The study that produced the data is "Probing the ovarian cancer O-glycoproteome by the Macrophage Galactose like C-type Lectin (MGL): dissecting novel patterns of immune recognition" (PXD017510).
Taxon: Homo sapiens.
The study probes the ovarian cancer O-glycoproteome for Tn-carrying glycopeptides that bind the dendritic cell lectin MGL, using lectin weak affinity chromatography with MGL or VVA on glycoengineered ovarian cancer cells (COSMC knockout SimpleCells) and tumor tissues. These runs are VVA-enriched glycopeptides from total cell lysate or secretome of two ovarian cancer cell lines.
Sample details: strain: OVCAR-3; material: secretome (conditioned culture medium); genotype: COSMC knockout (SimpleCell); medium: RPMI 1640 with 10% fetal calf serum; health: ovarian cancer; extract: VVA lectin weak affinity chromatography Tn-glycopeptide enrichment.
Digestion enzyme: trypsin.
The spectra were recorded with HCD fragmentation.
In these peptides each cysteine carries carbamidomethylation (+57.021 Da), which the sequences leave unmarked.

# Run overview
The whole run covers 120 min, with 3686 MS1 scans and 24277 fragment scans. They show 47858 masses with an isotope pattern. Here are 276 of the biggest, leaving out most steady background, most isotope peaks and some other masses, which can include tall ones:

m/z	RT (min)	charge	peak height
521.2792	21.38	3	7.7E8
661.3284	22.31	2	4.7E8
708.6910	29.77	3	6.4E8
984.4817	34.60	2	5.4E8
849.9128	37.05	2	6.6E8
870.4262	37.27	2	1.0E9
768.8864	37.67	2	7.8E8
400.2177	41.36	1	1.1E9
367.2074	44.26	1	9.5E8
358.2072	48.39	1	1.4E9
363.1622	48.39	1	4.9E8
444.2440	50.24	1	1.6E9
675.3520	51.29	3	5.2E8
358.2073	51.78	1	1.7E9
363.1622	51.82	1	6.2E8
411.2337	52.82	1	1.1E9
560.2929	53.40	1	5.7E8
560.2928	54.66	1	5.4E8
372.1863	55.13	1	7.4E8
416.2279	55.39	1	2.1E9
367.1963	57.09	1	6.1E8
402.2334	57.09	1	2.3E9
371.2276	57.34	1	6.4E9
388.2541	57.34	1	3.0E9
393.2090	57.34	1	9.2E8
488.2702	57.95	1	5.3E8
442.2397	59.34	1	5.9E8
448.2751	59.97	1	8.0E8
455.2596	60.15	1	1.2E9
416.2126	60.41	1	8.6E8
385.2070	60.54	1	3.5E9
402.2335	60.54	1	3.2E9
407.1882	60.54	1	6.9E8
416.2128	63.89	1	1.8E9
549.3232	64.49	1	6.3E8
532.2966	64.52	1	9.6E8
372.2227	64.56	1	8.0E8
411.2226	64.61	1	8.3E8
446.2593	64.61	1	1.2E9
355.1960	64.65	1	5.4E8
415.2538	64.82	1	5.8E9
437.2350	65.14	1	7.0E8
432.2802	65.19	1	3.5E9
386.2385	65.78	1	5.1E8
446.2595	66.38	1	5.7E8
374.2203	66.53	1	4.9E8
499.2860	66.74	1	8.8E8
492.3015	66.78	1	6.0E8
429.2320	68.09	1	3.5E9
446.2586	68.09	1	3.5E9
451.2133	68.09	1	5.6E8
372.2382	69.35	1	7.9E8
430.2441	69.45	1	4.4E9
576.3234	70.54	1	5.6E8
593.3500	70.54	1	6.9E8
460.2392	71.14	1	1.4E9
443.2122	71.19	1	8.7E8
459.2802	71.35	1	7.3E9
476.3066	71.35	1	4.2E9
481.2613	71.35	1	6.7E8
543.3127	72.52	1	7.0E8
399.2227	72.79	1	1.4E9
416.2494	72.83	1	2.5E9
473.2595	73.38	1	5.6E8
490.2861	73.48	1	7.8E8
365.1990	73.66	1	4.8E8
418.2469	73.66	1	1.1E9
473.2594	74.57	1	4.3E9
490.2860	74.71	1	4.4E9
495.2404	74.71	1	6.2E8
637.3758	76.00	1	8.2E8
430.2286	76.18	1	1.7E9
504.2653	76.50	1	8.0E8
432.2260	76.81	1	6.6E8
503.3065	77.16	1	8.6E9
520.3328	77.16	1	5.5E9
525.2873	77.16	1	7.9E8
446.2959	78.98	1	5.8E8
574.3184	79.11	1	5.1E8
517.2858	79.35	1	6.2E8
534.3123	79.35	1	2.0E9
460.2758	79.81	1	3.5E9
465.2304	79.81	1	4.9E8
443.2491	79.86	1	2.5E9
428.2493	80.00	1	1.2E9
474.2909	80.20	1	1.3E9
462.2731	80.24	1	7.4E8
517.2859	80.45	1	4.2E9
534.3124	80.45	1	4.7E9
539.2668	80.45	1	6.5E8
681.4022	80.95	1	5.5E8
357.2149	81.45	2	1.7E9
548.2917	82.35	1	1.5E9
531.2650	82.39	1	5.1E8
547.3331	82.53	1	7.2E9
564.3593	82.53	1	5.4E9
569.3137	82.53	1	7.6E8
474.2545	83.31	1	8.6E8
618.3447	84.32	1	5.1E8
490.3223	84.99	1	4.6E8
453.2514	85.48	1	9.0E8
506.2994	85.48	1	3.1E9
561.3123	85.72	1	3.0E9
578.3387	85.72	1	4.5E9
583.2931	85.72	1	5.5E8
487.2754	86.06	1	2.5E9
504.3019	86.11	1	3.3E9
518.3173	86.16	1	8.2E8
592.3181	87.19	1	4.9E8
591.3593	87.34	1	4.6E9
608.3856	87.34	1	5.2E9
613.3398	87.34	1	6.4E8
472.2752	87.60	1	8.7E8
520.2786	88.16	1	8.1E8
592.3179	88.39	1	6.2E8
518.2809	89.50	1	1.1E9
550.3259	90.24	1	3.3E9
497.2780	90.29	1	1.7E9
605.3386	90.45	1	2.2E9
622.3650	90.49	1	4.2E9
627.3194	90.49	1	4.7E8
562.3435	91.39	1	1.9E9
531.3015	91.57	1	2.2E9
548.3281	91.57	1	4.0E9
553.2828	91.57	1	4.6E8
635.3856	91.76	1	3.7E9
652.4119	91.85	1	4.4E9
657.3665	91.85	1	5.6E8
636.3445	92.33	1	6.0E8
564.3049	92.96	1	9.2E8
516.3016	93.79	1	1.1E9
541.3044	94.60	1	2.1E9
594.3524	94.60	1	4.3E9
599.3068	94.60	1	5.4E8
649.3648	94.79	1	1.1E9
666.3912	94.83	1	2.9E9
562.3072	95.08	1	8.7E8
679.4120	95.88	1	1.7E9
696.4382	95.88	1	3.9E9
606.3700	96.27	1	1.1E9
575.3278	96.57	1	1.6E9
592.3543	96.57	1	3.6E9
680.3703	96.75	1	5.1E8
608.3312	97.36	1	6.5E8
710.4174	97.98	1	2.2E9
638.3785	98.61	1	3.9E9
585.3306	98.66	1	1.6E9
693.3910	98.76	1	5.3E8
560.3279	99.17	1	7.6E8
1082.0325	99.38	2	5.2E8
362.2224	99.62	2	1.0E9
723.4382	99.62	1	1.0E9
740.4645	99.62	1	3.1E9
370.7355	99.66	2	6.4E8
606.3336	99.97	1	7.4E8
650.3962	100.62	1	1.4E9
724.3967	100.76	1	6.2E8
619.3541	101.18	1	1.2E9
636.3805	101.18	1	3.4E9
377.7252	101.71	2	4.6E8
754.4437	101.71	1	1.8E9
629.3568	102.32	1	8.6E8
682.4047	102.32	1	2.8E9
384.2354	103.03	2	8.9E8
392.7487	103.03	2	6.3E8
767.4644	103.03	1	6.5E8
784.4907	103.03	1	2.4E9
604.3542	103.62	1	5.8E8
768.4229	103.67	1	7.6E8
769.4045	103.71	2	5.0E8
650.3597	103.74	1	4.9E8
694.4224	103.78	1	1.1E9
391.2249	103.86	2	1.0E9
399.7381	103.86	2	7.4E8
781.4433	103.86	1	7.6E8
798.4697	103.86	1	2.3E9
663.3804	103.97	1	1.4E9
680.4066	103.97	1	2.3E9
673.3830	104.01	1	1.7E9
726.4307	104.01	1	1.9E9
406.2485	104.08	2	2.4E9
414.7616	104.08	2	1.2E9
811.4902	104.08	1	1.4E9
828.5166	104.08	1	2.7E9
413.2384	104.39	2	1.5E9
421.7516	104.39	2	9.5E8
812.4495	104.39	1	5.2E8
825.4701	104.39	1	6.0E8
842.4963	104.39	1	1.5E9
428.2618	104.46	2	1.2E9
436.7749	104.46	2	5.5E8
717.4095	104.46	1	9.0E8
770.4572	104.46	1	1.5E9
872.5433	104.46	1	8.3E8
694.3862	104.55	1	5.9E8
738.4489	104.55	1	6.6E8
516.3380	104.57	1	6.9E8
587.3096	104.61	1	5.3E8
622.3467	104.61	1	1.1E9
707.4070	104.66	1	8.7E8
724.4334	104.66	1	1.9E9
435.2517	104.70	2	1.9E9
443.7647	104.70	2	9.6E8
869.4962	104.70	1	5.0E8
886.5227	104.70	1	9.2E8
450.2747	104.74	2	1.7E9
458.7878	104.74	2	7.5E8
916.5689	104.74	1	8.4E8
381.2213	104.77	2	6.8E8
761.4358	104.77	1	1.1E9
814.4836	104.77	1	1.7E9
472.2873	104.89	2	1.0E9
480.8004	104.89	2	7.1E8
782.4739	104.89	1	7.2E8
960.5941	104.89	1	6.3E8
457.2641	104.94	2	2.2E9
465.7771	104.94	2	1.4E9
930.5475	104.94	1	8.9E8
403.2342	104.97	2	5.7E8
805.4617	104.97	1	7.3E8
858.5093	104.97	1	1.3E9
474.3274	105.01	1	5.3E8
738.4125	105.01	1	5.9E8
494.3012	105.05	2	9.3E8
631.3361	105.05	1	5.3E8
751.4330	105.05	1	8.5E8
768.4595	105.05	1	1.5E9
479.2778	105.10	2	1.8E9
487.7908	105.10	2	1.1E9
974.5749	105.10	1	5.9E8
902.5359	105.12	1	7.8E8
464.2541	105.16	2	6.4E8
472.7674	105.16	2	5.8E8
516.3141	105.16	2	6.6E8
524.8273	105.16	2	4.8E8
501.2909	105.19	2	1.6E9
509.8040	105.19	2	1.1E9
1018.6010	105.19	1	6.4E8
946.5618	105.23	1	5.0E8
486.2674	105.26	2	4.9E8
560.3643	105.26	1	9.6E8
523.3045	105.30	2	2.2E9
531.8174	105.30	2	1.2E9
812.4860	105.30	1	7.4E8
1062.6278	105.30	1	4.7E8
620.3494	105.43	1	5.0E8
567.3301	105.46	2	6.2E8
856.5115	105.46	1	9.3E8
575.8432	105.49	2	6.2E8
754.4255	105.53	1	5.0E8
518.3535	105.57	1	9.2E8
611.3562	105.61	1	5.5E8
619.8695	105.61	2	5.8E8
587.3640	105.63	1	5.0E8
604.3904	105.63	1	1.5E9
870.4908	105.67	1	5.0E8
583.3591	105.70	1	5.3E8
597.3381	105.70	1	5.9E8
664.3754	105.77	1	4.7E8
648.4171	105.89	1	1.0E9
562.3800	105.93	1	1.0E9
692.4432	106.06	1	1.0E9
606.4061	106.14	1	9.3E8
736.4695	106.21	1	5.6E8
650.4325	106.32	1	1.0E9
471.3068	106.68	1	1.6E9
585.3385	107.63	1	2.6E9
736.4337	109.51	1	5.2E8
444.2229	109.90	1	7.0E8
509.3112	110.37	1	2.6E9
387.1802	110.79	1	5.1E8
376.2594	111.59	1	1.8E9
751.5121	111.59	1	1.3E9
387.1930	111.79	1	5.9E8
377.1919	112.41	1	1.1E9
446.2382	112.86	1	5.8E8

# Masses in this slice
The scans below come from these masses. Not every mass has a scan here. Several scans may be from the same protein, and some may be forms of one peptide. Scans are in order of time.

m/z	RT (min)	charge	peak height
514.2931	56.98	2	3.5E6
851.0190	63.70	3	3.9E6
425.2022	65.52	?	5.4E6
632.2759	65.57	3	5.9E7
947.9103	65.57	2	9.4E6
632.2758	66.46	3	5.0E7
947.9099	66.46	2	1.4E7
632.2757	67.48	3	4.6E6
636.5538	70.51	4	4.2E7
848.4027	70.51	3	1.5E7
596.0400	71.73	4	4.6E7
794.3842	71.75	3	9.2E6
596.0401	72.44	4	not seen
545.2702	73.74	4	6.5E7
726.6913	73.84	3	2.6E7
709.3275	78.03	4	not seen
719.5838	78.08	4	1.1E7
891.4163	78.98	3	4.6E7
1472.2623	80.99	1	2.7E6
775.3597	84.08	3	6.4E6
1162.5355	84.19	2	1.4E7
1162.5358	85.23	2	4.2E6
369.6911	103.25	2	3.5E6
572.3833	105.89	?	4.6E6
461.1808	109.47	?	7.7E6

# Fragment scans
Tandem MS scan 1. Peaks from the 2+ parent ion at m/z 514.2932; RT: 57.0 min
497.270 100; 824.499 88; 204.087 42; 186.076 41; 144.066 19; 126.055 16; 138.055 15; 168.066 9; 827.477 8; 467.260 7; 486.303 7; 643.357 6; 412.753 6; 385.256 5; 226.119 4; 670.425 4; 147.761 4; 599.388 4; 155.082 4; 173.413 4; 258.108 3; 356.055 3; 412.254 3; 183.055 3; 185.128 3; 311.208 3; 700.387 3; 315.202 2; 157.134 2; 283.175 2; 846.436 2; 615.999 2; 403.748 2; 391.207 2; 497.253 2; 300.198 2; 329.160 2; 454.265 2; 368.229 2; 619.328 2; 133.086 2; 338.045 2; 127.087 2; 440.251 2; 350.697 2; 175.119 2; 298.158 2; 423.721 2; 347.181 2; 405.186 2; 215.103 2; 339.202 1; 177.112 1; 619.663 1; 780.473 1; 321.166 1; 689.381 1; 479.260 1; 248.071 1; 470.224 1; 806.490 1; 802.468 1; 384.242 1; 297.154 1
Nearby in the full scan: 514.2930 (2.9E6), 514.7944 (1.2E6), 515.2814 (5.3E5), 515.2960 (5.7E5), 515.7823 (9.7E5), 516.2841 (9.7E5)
Top hit: GPALT[+203.0794]PIR
Confidence in the match: highly likely
Interpreted peaks:
a2	127.087
ox HexNAc fragment	138.055
ox HexNAc fragment	144.066
b2	155.082
int(AL-CO)	157.134
ox HexNAc-2H2O	168.066
y1	175.119
int(AL)	185.128
ox HexNAc-H2O	186.076
ox HexNAc	204.087
b3	226.119
y5++	300.198
a4	311.208
b4	339.202
y3-NH3	368.229
y7++	384.242
y3	385.256
a5	412.254
Y0++	412.753
b5	440.251
y4	486.303
y5	599.388
y6	670.425
Y0	824.499

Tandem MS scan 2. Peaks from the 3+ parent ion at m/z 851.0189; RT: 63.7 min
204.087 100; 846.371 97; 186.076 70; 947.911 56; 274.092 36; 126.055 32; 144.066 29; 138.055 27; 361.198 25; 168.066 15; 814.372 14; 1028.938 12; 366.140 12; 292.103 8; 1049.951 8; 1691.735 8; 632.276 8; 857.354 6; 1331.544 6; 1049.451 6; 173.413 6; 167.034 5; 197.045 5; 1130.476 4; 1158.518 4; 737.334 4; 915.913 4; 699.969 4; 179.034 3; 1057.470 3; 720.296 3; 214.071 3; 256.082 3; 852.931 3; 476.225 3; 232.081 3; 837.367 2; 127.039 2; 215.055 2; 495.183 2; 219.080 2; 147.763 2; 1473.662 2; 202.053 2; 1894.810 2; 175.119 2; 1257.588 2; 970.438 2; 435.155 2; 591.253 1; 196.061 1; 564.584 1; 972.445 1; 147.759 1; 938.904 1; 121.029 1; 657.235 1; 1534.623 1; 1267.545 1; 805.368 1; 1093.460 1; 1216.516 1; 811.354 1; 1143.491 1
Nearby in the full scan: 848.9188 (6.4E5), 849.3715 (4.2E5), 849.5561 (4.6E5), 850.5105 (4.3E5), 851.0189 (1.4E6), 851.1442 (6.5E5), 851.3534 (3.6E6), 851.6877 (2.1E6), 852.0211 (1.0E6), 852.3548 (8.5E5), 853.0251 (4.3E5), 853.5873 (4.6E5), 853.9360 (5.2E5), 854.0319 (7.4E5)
Top hit: AM[+15.9949]SEVTSLHEDDWR, carrying O-linked sugar of composition HexNAc2Hex1NeuAc1 (+859.307 Da) at an undetermined site
Confidence in the match: highly likely
Interpreted peaks:
ox HexNAc fragment	138.055
ox HexNAc fragment	144.066
ox HexNAc-2H2O	168.066
y1	175.119
ox HexNAc-H2O	186.076
ox HexNAc	204.087
b2	219.080
ox NeuAc-H2O	274.092
ox NeuAc	292.103
y2	361.198
ox HexHexNAc	366.140
b4	435.155
y3	476.225
Y0+++	564.584
y4	591.253
Y1+++	632.276
ox HexHexNAcNeuAc	657.235
y5	720.296
y12++	737.334
Y0++	846.371
y6	857.354
Y1++	947.911
y7	970.438
b9	972.445
y8	1057.470
y9	1158.518
b11	1216.516
y10	1257.588
b12-CH4SO	1267.545
b12	1331.544
y12	1473.662
Y0	1691.735
Y1	1894.810

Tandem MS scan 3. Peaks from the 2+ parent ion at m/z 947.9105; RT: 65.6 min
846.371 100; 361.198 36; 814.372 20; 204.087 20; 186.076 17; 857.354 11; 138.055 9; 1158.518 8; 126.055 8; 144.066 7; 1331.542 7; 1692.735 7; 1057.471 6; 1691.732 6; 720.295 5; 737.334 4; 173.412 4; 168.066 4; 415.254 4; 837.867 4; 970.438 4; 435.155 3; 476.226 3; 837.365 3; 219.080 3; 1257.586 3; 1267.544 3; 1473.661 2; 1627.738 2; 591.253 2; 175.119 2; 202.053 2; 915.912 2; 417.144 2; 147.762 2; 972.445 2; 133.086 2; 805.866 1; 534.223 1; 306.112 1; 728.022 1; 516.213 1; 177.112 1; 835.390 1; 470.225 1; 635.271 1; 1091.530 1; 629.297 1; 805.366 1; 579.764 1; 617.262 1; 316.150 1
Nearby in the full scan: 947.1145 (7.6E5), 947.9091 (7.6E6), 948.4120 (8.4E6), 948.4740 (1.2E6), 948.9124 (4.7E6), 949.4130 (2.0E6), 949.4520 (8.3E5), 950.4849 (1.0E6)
Top hit: AM[+15.9949]SEVTSLHEDDWR and O-linked sugar of composition HexNAc1 (+203.079 Da), position not fixed by the fragments
Confidence in the match: highly likely
Interpreted peaks:
ox HexNAc fragment	138.055
ox HexNAc fragment	144.066
ox HexNAc-2H2O	168.066
y1	175.119
ox HexNAc-H2O	186.076
ox HexNAc	204.087
b2	219.080
b3	306.112
int(SEV)	316.150
y2	361.198
b4-H2O	417.144
b4	435.155
b5-CH4SO	470.225
y3	476.226
b5-H2O	516.213
b5	534.223
y9++	579.764
y4	591.253
b6-H2O	617.262
y10++	629.297
b6	635.271
y5	720.295
y12++	737.334
b8	835.390
Y0++	846.371
y6	857.354
precursor-CH4SO++	915.912
y7	970.438
b9	972.445
y8	1057.471
y9	1158.518
y10	1257.586
b12-CH4SO	1267.544
b12	1331.542
y12	1473.661
Y0	1691.732
Y0 isotope	1692.735

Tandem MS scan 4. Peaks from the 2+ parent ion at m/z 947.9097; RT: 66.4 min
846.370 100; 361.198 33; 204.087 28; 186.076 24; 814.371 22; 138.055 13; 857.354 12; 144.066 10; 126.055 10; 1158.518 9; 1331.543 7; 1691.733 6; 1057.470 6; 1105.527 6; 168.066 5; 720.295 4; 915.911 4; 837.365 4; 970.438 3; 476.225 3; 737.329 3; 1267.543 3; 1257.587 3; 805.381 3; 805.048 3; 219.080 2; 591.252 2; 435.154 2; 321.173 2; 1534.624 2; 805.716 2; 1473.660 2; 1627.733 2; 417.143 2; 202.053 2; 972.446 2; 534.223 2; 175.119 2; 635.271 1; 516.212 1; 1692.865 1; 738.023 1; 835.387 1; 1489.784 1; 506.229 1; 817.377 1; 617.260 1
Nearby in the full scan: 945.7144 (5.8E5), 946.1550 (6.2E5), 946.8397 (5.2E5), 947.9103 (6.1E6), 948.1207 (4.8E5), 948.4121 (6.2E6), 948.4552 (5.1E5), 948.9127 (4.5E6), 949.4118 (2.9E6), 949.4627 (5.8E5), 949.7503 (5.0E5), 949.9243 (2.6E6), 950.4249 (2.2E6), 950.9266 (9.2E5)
Top hit: AM[+15.9949]SEVTSLHEDDWR with O-linked sugar of composition HexNAc1 (+203.079 Da); the site is not settled
Confidence in the match: highly likely
Interpreted peaks:
ox HexNAc fragment	138.055
ox HexNAc fragment	144.066
ox HexNAc-2H2O	168.066
y1	175.119
ox HexNAc-H2O	186.076
ox HexNAc	204.087
b2	219.080
y2	361.198
b4-H2O	417.143
b4	435.154
y3	476.225
a5	506.229
b5-H2O	516.212
b5	534.223
y4	591.252
b6-H2O	617.260
b6	635.271
y5	720.295
y12++	737.329
b8-H2O	817.377
b8	835.387
Y0++	846.370
y6	857.354
precursor-CH4SO++	915.911
y7	970.438
b9	972.446
y8	1057.470
y9	1158.518
y10	1257.587
b12-CH4SO	1267.543
b12	1331.543
y12	1473.660
Y0	1691.733

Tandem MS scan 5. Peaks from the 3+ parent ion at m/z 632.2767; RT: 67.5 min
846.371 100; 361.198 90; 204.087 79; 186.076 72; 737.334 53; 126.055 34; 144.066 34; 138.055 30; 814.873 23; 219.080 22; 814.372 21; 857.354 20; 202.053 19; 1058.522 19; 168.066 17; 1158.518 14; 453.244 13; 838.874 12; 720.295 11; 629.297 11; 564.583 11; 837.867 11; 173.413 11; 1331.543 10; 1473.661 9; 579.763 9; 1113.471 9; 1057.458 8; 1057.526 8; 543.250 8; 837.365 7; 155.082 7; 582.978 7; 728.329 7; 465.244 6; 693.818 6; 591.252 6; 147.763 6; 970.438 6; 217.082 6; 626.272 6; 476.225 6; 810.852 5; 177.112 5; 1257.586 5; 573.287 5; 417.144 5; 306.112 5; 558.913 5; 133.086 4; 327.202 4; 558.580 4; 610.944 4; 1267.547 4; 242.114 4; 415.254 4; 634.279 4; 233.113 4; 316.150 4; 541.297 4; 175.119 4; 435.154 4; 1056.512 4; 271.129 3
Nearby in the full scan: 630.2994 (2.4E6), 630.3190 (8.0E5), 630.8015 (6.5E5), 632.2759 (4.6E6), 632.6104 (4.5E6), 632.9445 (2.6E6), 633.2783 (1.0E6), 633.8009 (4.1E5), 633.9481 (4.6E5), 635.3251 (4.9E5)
Top hit: AM[+15.9949]SEVTSLHEDDWR plus O-linked sugar of composition HexNAc1 (+203.079 Da), site not determined
Confidence in the match: highly likely
Interpreted peaks:
ox HexNAc fragment	138.055
ox HexNAc fragment	144.066
b2-CH4SO	155.082
ox HexNAc-2H2O	168.066
y1	175.119
ox HexNAc-H2O	186.076
ox HexNAc	204.087
int(SE)	217.082
b2	219.080
b3-CH4SO	242.114
b3	306.112
int(SEV)	316.150
y2	361.198
b4-H2O	417.144
b4	435.154
y3	476.225
Y0+++	564.583
y9++	579.763
y4	591.252
precursor-CH4SO+++	610.944
y10++	629.297
y11++	693.818
y5	720.295
y12-H2O++	728.329
y12++	737.334
y13++	810.852
Y0++	846.371
y6	857.354
y7	970.438
y9	1158.518
y10	1257.586
b12-CH4SO	1267.547
b12	1331.543
y12	1473.661

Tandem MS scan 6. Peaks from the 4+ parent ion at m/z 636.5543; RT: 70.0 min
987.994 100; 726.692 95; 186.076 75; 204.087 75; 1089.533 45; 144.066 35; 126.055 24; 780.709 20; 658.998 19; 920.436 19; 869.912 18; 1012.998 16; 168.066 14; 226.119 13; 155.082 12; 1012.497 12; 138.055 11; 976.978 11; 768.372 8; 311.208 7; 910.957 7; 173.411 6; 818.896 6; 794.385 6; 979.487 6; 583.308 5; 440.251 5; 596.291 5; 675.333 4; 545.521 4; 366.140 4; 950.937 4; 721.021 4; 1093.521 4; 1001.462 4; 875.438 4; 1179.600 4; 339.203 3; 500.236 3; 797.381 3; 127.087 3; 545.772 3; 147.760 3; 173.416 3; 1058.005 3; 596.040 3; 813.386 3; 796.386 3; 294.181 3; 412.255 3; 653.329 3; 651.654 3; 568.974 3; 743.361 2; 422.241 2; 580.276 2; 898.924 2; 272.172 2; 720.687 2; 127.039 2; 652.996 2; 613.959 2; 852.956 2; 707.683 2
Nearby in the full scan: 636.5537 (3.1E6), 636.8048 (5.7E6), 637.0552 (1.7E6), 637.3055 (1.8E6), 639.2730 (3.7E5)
Top hit: unassigned

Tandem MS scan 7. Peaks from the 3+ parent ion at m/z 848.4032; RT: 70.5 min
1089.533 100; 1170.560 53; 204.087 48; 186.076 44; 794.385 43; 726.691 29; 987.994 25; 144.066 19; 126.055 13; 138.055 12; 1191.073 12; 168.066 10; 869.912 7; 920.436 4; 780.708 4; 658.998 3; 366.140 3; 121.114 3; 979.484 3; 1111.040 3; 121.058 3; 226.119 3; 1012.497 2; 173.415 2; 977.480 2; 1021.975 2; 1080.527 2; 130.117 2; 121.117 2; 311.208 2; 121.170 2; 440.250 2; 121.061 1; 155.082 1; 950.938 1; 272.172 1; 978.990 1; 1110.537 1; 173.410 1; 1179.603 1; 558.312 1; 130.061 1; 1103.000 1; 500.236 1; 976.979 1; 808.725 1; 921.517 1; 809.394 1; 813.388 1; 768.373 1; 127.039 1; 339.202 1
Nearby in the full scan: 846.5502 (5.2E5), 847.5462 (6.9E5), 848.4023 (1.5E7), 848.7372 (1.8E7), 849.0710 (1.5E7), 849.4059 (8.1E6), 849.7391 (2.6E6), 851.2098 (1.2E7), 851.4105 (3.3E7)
Top hit: GPALTPIRDEEWGGHSPR plus O-linked sugar of composition HexNAc2Hex1 (+568.212 Da), site not determined
Confidence in the match: highly likely
Interpreted peaks:
ox HexNAc fragment	138.055
ox HexNAc fragment	144.066
b2	155.082
ox HexNAc-2H2O	168.066
ox HexNAc-H2O	186.076
ox HexNAc	204.087
b3	226.119
y2	272.172
a4	311.208
b4	339.202
ox HexHexNAc	366.140
b5	440.250
Y0+++	658.998
Y1+++	726.691
y13++	768.373
b9	921.517
Y0++	987.994
Y1++	1089.533
b11	1179.603

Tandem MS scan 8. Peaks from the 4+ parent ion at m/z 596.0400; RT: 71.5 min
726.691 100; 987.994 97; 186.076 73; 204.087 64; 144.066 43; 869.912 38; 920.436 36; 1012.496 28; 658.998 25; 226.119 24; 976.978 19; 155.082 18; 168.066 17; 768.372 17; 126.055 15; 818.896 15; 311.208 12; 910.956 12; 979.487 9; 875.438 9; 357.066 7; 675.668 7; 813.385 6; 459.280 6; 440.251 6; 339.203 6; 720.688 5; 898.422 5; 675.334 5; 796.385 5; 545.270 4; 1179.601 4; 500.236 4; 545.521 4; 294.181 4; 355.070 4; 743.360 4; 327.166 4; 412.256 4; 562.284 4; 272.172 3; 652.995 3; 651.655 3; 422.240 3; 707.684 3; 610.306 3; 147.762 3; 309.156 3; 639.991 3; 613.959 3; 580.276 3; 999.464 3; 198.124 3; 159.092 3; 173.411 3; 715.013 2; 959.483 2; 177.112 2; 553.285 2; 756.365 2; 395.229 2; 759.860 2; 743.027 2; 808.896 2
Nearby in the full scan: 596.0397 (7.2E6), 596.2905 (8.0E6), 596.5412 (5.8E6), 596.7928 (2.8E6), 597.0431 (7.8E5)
Top hit: GPALT[+203.0794]PIRDEEWGGHS[+203.0794]PR
Confidence in the match: less likely
Interpreted peaks:
b2	155.082
imm. W	159.092
a3	198.124
b3	226.119
y2	272.172
a4	311.208
b4	339.203
y7++	500.236
y3	562.284
y13+++	580.276
y16+++	743.027
y16+++ isotope	743.360
y5	756.365
y6	813.385
y13++	869.912
y7	999.464

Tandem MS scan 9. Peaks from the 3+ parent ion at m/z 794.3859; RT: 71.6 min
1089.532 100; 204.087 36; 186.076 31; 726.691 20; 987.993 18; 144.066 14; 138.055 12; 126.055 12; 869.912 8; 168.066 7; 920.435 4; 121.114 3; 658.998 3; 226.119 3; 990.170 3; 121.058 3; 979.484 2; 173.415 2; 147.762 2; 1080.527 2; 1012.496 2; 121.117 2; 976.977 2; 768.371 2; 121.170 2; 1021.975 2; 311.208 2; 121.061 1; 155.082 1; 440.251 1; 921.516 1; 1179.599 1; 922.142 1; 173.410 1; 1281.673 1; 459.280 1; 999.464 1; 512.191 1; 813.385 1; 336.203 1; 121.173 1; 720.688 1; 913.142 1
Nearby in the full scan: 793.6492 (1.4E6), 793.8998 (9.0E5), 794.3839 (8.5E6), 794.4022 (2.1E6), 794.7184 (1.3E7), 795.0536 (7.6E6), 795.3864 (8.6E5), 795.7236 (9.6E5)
Top hit: not identified

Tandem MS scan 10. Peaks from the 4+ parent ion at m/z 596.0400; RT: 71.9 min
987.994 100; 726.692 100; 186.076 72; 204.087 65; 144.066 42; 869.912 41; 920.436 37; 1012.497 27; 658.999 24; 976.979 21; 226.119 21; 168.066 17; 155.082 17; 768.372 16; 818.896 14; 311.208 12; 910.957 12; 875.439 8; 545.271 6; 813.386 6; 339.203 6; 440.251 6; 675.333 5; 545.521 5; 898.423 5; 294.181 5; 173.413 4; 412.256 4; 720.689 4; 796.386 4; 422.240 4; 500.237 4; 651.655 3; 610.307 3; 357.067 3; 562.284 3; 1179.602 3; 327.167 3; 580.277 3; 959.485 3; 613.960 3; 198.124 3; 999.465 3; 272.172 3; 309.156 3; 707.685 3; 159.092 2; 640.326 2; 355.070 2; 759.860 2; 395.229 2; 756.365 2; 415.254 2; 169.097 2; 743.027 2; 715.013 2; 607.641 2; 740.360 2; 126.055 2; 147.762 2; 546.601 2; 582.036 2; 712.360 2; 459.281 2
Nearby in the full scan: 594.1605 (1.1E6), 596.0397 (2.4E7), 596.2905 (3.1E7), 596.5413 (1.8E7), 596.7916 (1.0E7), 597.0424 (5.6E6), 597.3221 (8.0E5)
Top hit: not identified

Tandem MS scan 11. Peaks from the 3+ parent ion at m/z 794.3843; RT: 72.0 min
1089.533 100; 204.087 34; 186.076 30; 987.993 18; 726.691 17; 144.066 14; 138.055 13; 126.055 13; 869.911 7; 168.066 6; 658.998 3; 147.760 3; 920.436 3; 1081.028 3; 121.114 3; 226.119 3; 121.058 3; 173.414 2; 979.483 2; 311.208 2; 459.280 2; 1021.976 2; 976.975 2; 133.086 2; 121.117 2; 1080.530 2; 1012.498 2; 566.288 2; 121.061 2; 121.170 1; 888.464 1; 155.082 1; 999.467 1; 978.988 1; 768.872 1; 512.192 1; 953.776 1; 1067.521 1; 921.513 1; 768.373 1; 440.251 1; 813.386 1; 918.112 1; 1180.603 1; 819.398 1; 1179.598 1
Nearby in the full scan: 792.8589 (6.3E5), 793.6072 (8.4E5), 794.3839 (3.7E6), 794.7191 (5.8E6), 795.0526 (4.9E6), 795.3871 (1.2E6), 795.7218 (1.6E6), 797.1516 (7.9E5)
Top hit: unassigned

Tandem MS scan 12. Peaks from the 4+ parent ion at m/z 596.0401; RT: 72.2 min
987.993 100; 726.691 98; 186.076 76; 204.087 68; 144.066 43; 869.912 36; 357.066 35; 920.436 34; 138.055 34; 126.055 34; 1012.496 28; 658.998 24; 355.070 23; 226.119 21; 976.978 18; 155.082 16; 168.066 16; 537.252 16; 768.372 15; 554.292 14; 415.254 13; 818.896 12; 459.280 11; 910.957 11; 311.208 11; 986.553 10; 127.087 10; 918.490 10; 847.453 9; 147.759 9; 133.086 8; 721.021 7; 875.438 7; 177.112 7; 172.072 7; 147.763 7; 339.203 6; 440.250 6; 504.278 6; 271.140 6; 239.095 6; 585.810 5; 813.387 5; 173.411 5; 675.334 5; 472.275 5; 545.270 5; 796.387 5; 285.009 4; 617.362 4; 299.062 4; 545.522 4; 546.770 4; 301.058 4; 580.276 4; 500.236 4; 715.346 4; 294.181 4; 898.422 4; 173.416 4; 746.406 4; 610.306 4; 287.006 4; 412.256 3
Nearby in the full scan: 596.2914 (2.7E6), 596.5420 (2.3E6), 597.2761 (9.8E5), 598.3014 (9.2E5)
Top hit: not identified

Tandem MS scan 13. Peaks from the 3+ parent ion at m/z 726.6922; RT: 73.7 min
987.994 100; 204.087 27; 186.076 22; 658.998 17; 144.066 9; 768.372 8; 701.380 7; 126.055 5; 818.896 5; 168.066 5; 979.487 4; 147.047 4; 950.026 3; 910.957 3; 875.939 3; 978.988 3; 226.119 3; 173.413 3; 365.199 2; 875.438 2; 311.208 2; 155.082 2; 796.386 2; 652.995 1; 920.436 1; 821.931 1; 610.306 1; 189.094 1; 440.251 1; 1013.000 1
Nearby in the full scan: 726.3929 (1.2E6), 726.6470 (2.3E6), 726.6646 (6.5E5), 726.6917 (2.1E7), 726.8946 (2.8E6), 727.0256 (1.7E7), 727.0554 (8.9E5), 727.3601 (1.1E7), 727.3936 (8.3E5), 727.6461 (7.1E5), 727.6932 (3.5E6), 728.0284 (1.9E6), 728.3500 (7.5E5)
Top hit: GPALT[+203.0794]PIRDEEWGGHSPR
Confidence in the match: less likely
Interpreted peaks:
b2	155.082
b3	226.119
y6	610.306
y13++	768.372
y7	796.386
y14++	920.436

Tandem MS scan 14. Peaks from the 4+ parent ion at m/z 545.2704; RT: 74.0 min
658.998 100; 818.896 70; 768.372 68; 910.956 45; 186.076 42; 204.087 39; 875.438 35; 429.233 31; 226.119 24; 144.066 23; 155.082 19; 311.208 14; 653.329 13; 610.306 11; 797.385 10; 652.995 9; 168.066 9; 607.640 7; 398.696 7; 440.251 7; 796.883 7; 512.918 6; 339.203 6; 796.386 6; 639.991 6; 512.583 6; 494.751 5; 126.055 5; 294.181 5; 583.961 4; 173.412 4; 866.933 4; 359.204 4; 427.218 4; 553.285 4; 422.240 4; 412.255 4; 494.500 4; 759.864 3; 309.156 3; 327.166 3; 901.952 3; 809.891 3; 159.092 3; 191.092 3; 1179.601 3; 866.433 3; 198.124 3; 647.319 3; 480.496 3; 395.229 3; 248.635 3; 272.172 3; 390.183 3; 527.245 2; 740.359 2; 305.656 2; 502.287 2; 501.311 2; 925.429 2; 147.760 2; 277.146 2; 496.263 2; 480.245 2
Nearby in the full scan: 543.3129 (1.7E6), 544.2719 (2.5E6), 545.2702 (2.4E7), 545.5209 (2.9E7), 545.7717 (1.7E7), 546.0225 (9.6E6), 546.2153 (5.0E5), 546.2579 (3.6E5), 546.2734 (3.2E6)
Top hit: unidentified

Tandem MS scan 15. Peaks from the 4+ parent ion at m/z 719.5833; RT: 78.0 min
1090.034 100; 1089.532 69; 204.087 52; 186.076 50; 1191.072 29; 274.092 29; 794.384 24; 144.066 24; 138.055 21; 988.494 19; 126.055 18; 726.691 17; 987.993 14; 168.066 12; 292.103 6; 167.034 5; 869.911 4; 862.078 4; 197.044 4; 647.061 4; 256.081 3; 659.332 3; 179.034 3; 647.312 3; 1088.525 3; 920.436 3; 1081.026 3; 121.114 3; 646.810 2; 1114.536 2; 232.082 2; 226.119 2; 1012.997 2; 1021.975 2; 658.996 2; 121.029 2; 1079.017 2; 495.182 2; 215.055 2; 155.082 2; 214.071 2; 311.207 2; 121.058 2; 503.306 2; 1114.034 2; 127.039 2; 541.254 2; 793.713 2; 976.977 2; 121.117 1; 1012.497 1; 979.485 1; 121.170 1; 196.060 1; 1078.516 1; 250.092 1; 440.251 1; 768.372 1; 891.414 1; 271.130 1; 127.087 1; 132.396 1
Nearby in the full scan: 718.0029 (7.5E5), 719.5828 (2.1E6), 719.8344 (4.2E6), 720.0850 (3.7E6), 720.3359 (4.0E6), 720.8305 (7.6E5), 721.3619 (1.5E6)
Top hit: no peptide assigned

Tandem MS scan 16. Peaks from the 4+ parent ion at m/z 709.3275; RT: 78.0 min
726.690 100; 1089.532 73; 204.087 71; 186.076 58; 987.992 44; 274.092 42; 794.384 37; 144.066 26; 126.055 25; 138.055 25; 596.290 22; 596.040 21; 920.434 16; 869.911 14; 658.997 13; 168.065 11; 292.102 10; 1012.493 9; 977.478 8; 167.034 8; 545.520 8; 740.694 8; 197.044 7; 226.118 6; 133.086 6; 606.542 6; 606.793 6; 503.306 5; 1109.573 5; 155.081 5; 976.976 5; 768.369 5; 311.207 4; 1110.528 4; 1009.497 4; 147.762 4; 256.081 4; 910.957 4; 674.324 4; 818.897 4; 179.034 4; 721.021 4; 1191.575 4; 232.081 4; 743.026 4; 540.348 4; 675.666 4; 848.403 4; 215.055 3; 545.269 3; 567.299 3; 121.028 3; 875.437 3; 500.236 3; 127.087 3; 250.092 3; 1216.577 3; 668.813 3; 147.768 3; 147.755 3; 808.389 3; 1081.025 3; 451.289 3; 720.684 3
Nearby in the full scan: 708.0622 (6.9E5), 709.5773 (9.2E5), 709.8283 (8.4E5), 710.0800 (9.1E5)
Top hit: no confident match

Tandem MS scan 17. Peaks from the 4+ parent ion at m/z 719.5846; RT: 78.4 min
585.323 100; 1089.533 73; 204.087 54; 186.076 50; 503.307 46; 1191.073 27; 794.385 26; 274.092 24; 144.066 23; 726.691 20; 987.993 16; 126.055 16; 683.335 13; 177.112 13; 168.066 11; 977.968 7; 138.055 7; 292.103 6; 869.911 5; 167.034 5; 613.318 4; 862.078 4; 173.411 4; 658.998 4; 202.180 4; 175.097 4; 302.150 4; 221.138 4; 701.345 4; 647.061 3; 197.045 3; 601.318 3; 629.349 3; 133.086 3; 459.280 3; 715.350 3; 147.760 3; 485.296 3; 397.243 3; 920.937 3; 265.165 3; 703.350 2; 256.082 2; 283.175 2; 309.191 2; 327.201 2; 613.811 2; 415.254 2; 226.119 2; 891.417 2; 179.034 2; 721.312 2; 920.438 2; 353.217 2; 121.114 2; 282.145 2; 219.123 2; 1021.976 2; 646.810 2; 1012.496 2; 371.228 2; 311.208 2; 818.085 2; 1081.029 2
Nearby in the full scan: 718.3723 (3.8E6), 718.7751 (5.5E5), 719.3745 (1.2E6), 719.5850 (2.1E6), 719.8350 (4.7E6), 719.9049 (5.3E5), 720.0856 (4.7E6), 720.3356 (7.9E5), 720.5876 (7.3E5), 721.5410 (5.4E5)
Top hit: not identified

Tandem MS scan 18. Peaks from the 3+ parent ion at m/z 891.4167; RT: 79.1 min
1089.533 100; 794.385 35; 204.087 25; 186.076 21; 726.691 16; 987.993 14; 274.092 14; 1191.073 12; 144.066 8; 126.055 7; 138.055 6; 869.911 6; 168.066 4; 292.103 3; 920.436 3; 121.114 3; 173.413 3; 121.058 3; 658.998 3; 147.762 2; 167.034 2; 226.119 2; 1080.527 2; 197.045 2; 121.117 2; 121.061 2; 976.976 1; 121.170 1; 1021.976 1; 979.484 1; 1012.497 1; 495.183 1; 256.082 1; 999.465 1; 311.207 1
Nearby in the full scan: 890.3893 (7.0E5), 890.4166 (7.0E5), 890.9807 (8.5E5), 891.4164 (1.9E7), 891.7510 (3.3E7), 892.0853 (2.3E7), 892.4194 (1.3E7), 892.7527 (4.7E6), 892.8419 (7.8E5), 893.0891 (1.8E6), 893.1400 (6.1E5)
Top hit: unidentified

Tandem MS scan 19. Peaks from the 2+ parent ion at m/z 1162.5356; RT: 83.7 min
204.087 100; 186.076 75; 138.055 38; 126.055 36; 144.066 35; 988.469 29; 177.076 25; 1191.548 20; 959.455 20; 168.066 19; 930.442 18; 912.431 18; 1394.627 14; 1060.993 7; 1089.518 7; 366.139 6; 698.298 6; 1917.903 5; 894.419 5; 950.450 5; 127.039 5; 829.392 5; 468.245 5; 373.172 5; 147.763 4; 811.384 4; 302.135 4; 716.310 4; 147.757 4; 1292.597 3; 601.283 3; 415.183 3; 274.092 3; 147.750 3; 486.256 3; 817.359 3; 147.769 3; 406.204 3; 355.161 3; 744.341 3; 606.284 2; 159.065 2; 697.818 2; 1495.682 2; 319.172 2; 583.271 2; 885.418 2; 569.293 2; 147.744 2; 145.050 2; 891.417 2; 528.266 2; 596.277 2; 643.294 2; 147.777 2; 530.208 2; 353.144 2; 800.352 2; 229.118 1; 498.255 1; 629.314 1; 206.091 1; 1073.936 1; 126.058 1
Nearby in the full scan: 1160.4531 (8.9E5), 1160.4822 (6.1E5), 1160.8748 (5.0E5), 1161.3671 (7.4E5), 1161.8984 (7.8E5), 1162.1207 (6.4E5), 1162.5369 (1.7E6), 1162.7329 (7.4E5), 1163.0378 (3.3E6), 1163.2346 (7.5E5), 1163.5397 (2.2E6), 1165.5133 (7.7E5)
Top hit: SVDALDDLTPPS[+203.0794]T[+203.0794]AESGSR
Confidence in the match: highly likely
Interpreted peaks:
b3	302.135
y3	319.172
b4-H2O	355.161
b4	373.172
y4	406.204
b5-H2O	468.245
b5	486.256
b6-H2O	583.271
b6	601.283
y6	606.284
y10++	697.818
b7-H2O	698.298
b7	716.310
b8-H2O	811.384
b8	829.392
b9-H2O	912.431
b9	930.442
y10	1394.627
y11	1495.682

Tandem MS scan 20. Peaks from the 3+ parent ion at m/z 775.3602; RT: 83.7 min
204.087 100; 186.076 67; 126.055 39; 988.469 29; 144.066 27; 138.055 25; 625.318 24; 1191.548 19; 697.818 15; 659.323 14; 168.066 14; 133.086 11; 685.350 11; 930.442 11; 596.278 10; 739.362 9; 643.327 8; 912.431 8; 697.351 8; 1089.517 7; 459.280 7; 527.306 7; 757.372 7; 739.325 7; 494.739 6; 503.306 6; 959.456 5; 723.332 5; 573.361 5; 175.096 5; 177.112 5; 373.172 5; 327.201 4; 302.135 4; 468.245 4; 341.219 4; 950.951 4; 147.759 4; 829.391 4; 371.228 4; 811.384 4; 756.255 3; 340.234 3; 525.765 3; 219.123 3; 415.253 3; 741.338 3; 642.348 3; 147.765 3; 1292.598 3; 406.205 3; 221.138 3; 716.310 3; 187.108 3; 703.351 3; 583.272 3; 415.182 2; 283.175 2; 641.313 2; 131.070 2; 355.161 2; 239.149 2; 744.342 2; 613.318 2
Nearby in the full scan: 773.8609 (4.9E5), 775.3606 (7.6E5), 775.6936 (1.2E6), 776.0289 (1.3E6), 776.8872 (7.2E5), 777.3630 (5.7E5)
Top hit: SVDALDDLTPPS[+203.0794]T[+203.0794]AESGSR
Confidence in the match: less likely
Interpreted peaks:
b2	187.108
b3	302.135
b4-H2O	355.161
b4	373.172
y4	406.205
b5-H2O	468.245
b6-H2O	583.272
y10++	697.818
b7	716.310
b8-H2O	811.384
b8	829.391
b9-H2O	912.431
b9	930.442

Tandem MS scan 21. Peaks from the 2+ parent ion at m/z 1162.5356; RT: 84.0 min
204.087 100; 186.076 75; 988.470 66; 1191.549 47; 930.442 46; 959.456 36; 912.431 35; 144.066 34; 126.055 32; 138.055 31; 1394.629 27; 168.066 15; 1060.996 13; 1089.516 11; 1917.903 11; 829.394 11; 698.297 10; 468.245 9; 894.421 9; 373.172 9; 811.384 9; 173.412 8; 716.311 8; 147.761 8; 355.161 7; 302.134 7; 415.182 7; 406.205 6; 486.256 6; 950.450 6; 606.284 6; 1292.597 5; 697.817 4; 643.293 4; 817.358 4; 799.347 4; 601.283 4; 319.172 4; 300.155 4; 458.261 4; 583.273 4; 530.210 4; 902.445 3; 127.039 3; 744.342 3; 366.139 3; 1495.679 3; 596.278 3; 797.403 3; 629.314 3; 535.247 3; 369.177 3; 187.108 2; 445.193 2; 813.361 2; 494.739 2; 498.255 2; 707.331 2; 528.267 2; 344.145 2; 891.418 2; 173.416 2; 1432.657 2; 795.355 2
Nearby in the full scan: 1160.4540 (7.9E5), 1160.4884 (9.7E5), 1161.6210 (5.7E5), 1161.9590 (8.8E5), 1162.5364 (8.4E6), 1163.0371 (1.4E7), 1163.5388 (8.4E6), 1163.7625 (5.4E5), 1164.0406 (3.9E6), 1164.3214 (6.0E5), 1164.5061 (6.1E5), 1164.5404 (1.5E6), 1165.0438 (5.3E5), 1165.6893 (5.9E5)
Same precursor as scan 19 and at about the same time. Shared peaks include that scan's b8, b9, y3, y4, y6, y10, y10++ and y11.
Top hit: SVDALDDLTPPS[+203.0794]T[+203.0794]AESGSR
Confidence in the match: highly likely
Interpreted peaks:
b2	187.108
int(DAL)	300.155
b3	302.134
y3	319.172
int(LDD)	344.145
b4-H2O	355.161
b4	373.172
y4	406.205
int(DALD)	415.182
int(DDLT)	445.193
a5	458.261
b5-H2O	468.245
b5	486.256
y5	535.247
b6-H2O	583.273
b6	601.283
y6	606.284
y10++	697.817
b7-H2O	698.297
b7	716.311
b8-H2O	811.384
b8	829.394
a9	902.445
b9-H2O	912.431
b9	930.442
y10	1394.629
y11	1495.679

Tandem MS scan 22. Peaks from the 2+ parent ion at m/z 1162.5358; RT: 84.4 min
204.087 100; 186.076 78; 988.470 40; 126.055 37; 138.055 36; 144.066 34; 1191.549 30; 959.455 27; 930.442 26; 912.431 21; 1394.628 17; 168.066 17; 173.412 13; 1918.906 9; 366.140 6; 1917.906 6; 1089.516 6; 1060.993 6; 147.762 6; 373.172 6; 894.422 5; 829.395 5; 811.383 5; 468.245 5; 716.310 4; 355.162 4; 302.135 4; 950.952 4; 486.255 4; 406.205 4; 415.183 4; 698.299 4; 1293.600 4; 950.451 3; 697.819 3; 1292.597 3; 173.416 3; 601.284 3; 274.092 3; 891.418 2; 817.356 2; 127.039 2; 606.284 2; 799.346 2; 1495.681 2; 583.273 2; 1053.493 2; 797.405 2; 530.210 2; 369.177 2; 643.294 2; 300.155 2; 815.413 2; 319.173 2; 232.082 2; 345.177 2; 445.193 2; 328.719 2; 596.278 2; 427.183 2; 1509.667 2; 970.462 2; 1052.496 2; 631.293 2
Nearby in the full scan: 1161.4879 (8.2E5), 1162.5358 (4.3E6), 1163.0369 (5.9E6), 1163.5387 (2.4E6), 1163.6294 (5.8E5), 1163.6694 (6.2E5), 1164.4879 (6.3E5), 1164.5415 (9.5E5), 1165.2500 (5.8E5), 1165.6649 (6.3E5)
Top hit: SVDALDDLTPPS[+203.0794]T[+203.0794]AESGSR
Confidence in the match: about even
Interpreted peaks:
b3	302.135
y3	319.173
a4	345.177
b4-H2O	355.162
b4	373.172
y4	406.205
b5-H2O	468.245
b5	486.255
b6-H2O	583.273
b6	601.284
y6	606.284
y10++	697.819
b7-H2O	698.299
b7	716.310
b8-H2O	811.383
b8	829.395
b9-H2O	912.431
b9	930.442
y10	1394.628
y11	1495.681

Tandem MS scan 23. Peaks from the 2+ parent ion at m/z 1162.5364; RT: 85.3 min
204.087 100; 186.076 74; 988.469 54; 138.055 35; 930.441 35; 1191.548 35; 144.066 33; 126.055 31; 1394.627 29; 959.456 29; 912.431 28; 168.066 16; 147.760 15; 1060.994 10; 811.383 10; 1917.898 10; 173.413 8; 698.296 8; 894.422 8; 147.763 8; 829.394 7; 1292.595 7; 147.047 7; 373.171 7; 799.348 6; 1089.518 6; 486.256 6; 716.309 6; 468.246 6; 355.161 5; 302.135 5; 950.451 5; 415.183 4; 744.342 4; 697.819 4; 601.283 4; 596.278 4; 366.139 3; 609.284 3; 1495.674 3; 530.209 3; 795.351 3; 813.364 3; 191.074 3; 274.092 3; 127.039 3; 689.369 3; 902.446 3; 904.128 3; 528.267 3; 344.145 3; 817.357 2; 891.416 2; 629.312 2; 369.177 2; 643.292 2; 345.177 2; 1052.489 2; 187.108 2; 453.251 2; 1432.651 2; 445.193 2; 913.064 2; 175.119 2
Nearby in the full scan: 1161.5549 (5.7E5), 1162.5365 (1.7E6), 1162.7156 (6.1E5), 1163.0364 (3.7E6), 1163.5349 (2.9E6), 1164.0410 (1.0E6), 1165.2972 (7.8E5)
Top hit: SVDALDDLTPPST[+203.0794]AESGS[+203.0794]R
Confidence in the match: less likely
Competing matches: SVDALDDLTPPST[+203.0794]AES[+203.0794]GSR (less likely); SVDALDDLTPPS[+203.0794]TAESGS[+203.0794]R (less likely); SVDALDDLTPPS[+203.0794]TAES[+203.0794]GSR (less likely)
The peaks do not settle the modification site.
Interpreted peaks (first sequence):
y1	175.119
b2	187.108
b3	302.135
int(LDD)	344.145
a4	345.177
b4-H2O	355.161
b4	373.171
int(DALD)	415.183
int(DDLT)	445.193
b5-H2O	468.246
b5	486.256
b6	601.283
y4	609.284
y10++	697.819
b7-H2O	698.296
b7	716.309
b8-H2O	811.383
b8	829.394
a9	902.446
b9-H2O	912.431
b9	930.441
y10	1394.627
y11	1495.674

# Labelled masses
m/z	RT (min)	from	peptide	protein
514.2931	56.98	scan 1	GPALT[+203.0794]PIR	LSR
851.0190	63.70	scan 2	AM[+15.9949]SEVTSLHEDDWR with O-linked sugar of composition HexNAc2Hex1NeuAc1 (+859.307 Da); the site is not settled	LSR
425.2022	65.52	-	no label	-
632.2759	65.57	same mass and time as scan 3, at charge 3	AM[+15.9949]SEVTSLHEDDWR + O-linked sugar of composition HexNAc1 (+203.079 Da) (site open)	LSR
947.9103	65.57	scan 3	AM[+15.9949]SEVTSLHEDDWR, carrying O-linked sugar of composition HexNAc1 (+203.079 Da) at an undetermined site	LSR
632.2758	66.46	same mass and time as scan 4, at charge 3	AM[+15.9949]SEVTSLHEDDWR and O-linked sugar of composition HexNAc1 (+203.079 Da), position not fixed by the fragments	LSR
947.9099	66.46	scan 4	AM[+15.9949]SEVTSLHEDDWR with O-linked sugar of composition HexNAc1 (+203.079 Da) (unlocalised)	LSR
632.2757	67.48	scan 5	AM[+15.9949]SEVTSLHEDDWR + O-linked sugar of composition HexNAc1 (+203.079 Da) (site open)	LSR
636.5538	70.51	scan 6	no label	-
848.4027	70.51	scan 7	GPALTPIRDEEWGGHSPR + O-linked sugar of composition HexNAc2Hex1 (+568.212 Da) (site open)	LSR
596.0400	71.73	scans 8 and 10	GPALT[+203.0794]PIRDEEWGGHS[+203.0794]PR (only a guess)	LSR, if the peptide is right
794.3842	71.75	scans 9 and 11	no label	-
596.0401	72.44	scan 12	no label	-
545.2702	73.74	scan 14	no label	-
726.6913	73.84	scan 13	GPALT[+203.0794]PIRDEEWGGHSPR (only a guess)	LSR, if the peptide is right
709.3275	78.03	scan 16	no label	-
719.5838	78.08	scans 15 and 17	no label	-
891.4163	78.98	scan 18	no label	-
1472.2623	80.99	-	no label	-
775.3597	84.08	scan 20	SVDALDDLTPPS[+203.0794]T[+203.0794]AESGSR (only a guess)	LSR, if the peptide is right
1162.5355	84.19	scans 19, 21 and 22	SVDALDDLTPPS[+203.0794]T[+203.0794]AESGSR	LSR
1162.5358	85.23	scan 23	SVDALDDLTPPST[+203.0794]AESGS[+203.0794]R (site uncertain)	LSR
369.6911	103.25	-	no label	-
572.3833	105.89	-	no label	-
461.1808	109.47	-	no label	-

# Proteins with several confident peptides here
- Scans 1, 2, 3, 4, 5, 7, 19, 21 and 23: 4 peptides of Lipolysis-stimulated lipoprotein receptor (LSR, Q86X29). These scans cover residues 430-443, 449-466 and 493-511 of its 649 residues. Scans 8, 13, 20 and 22 may belong here too.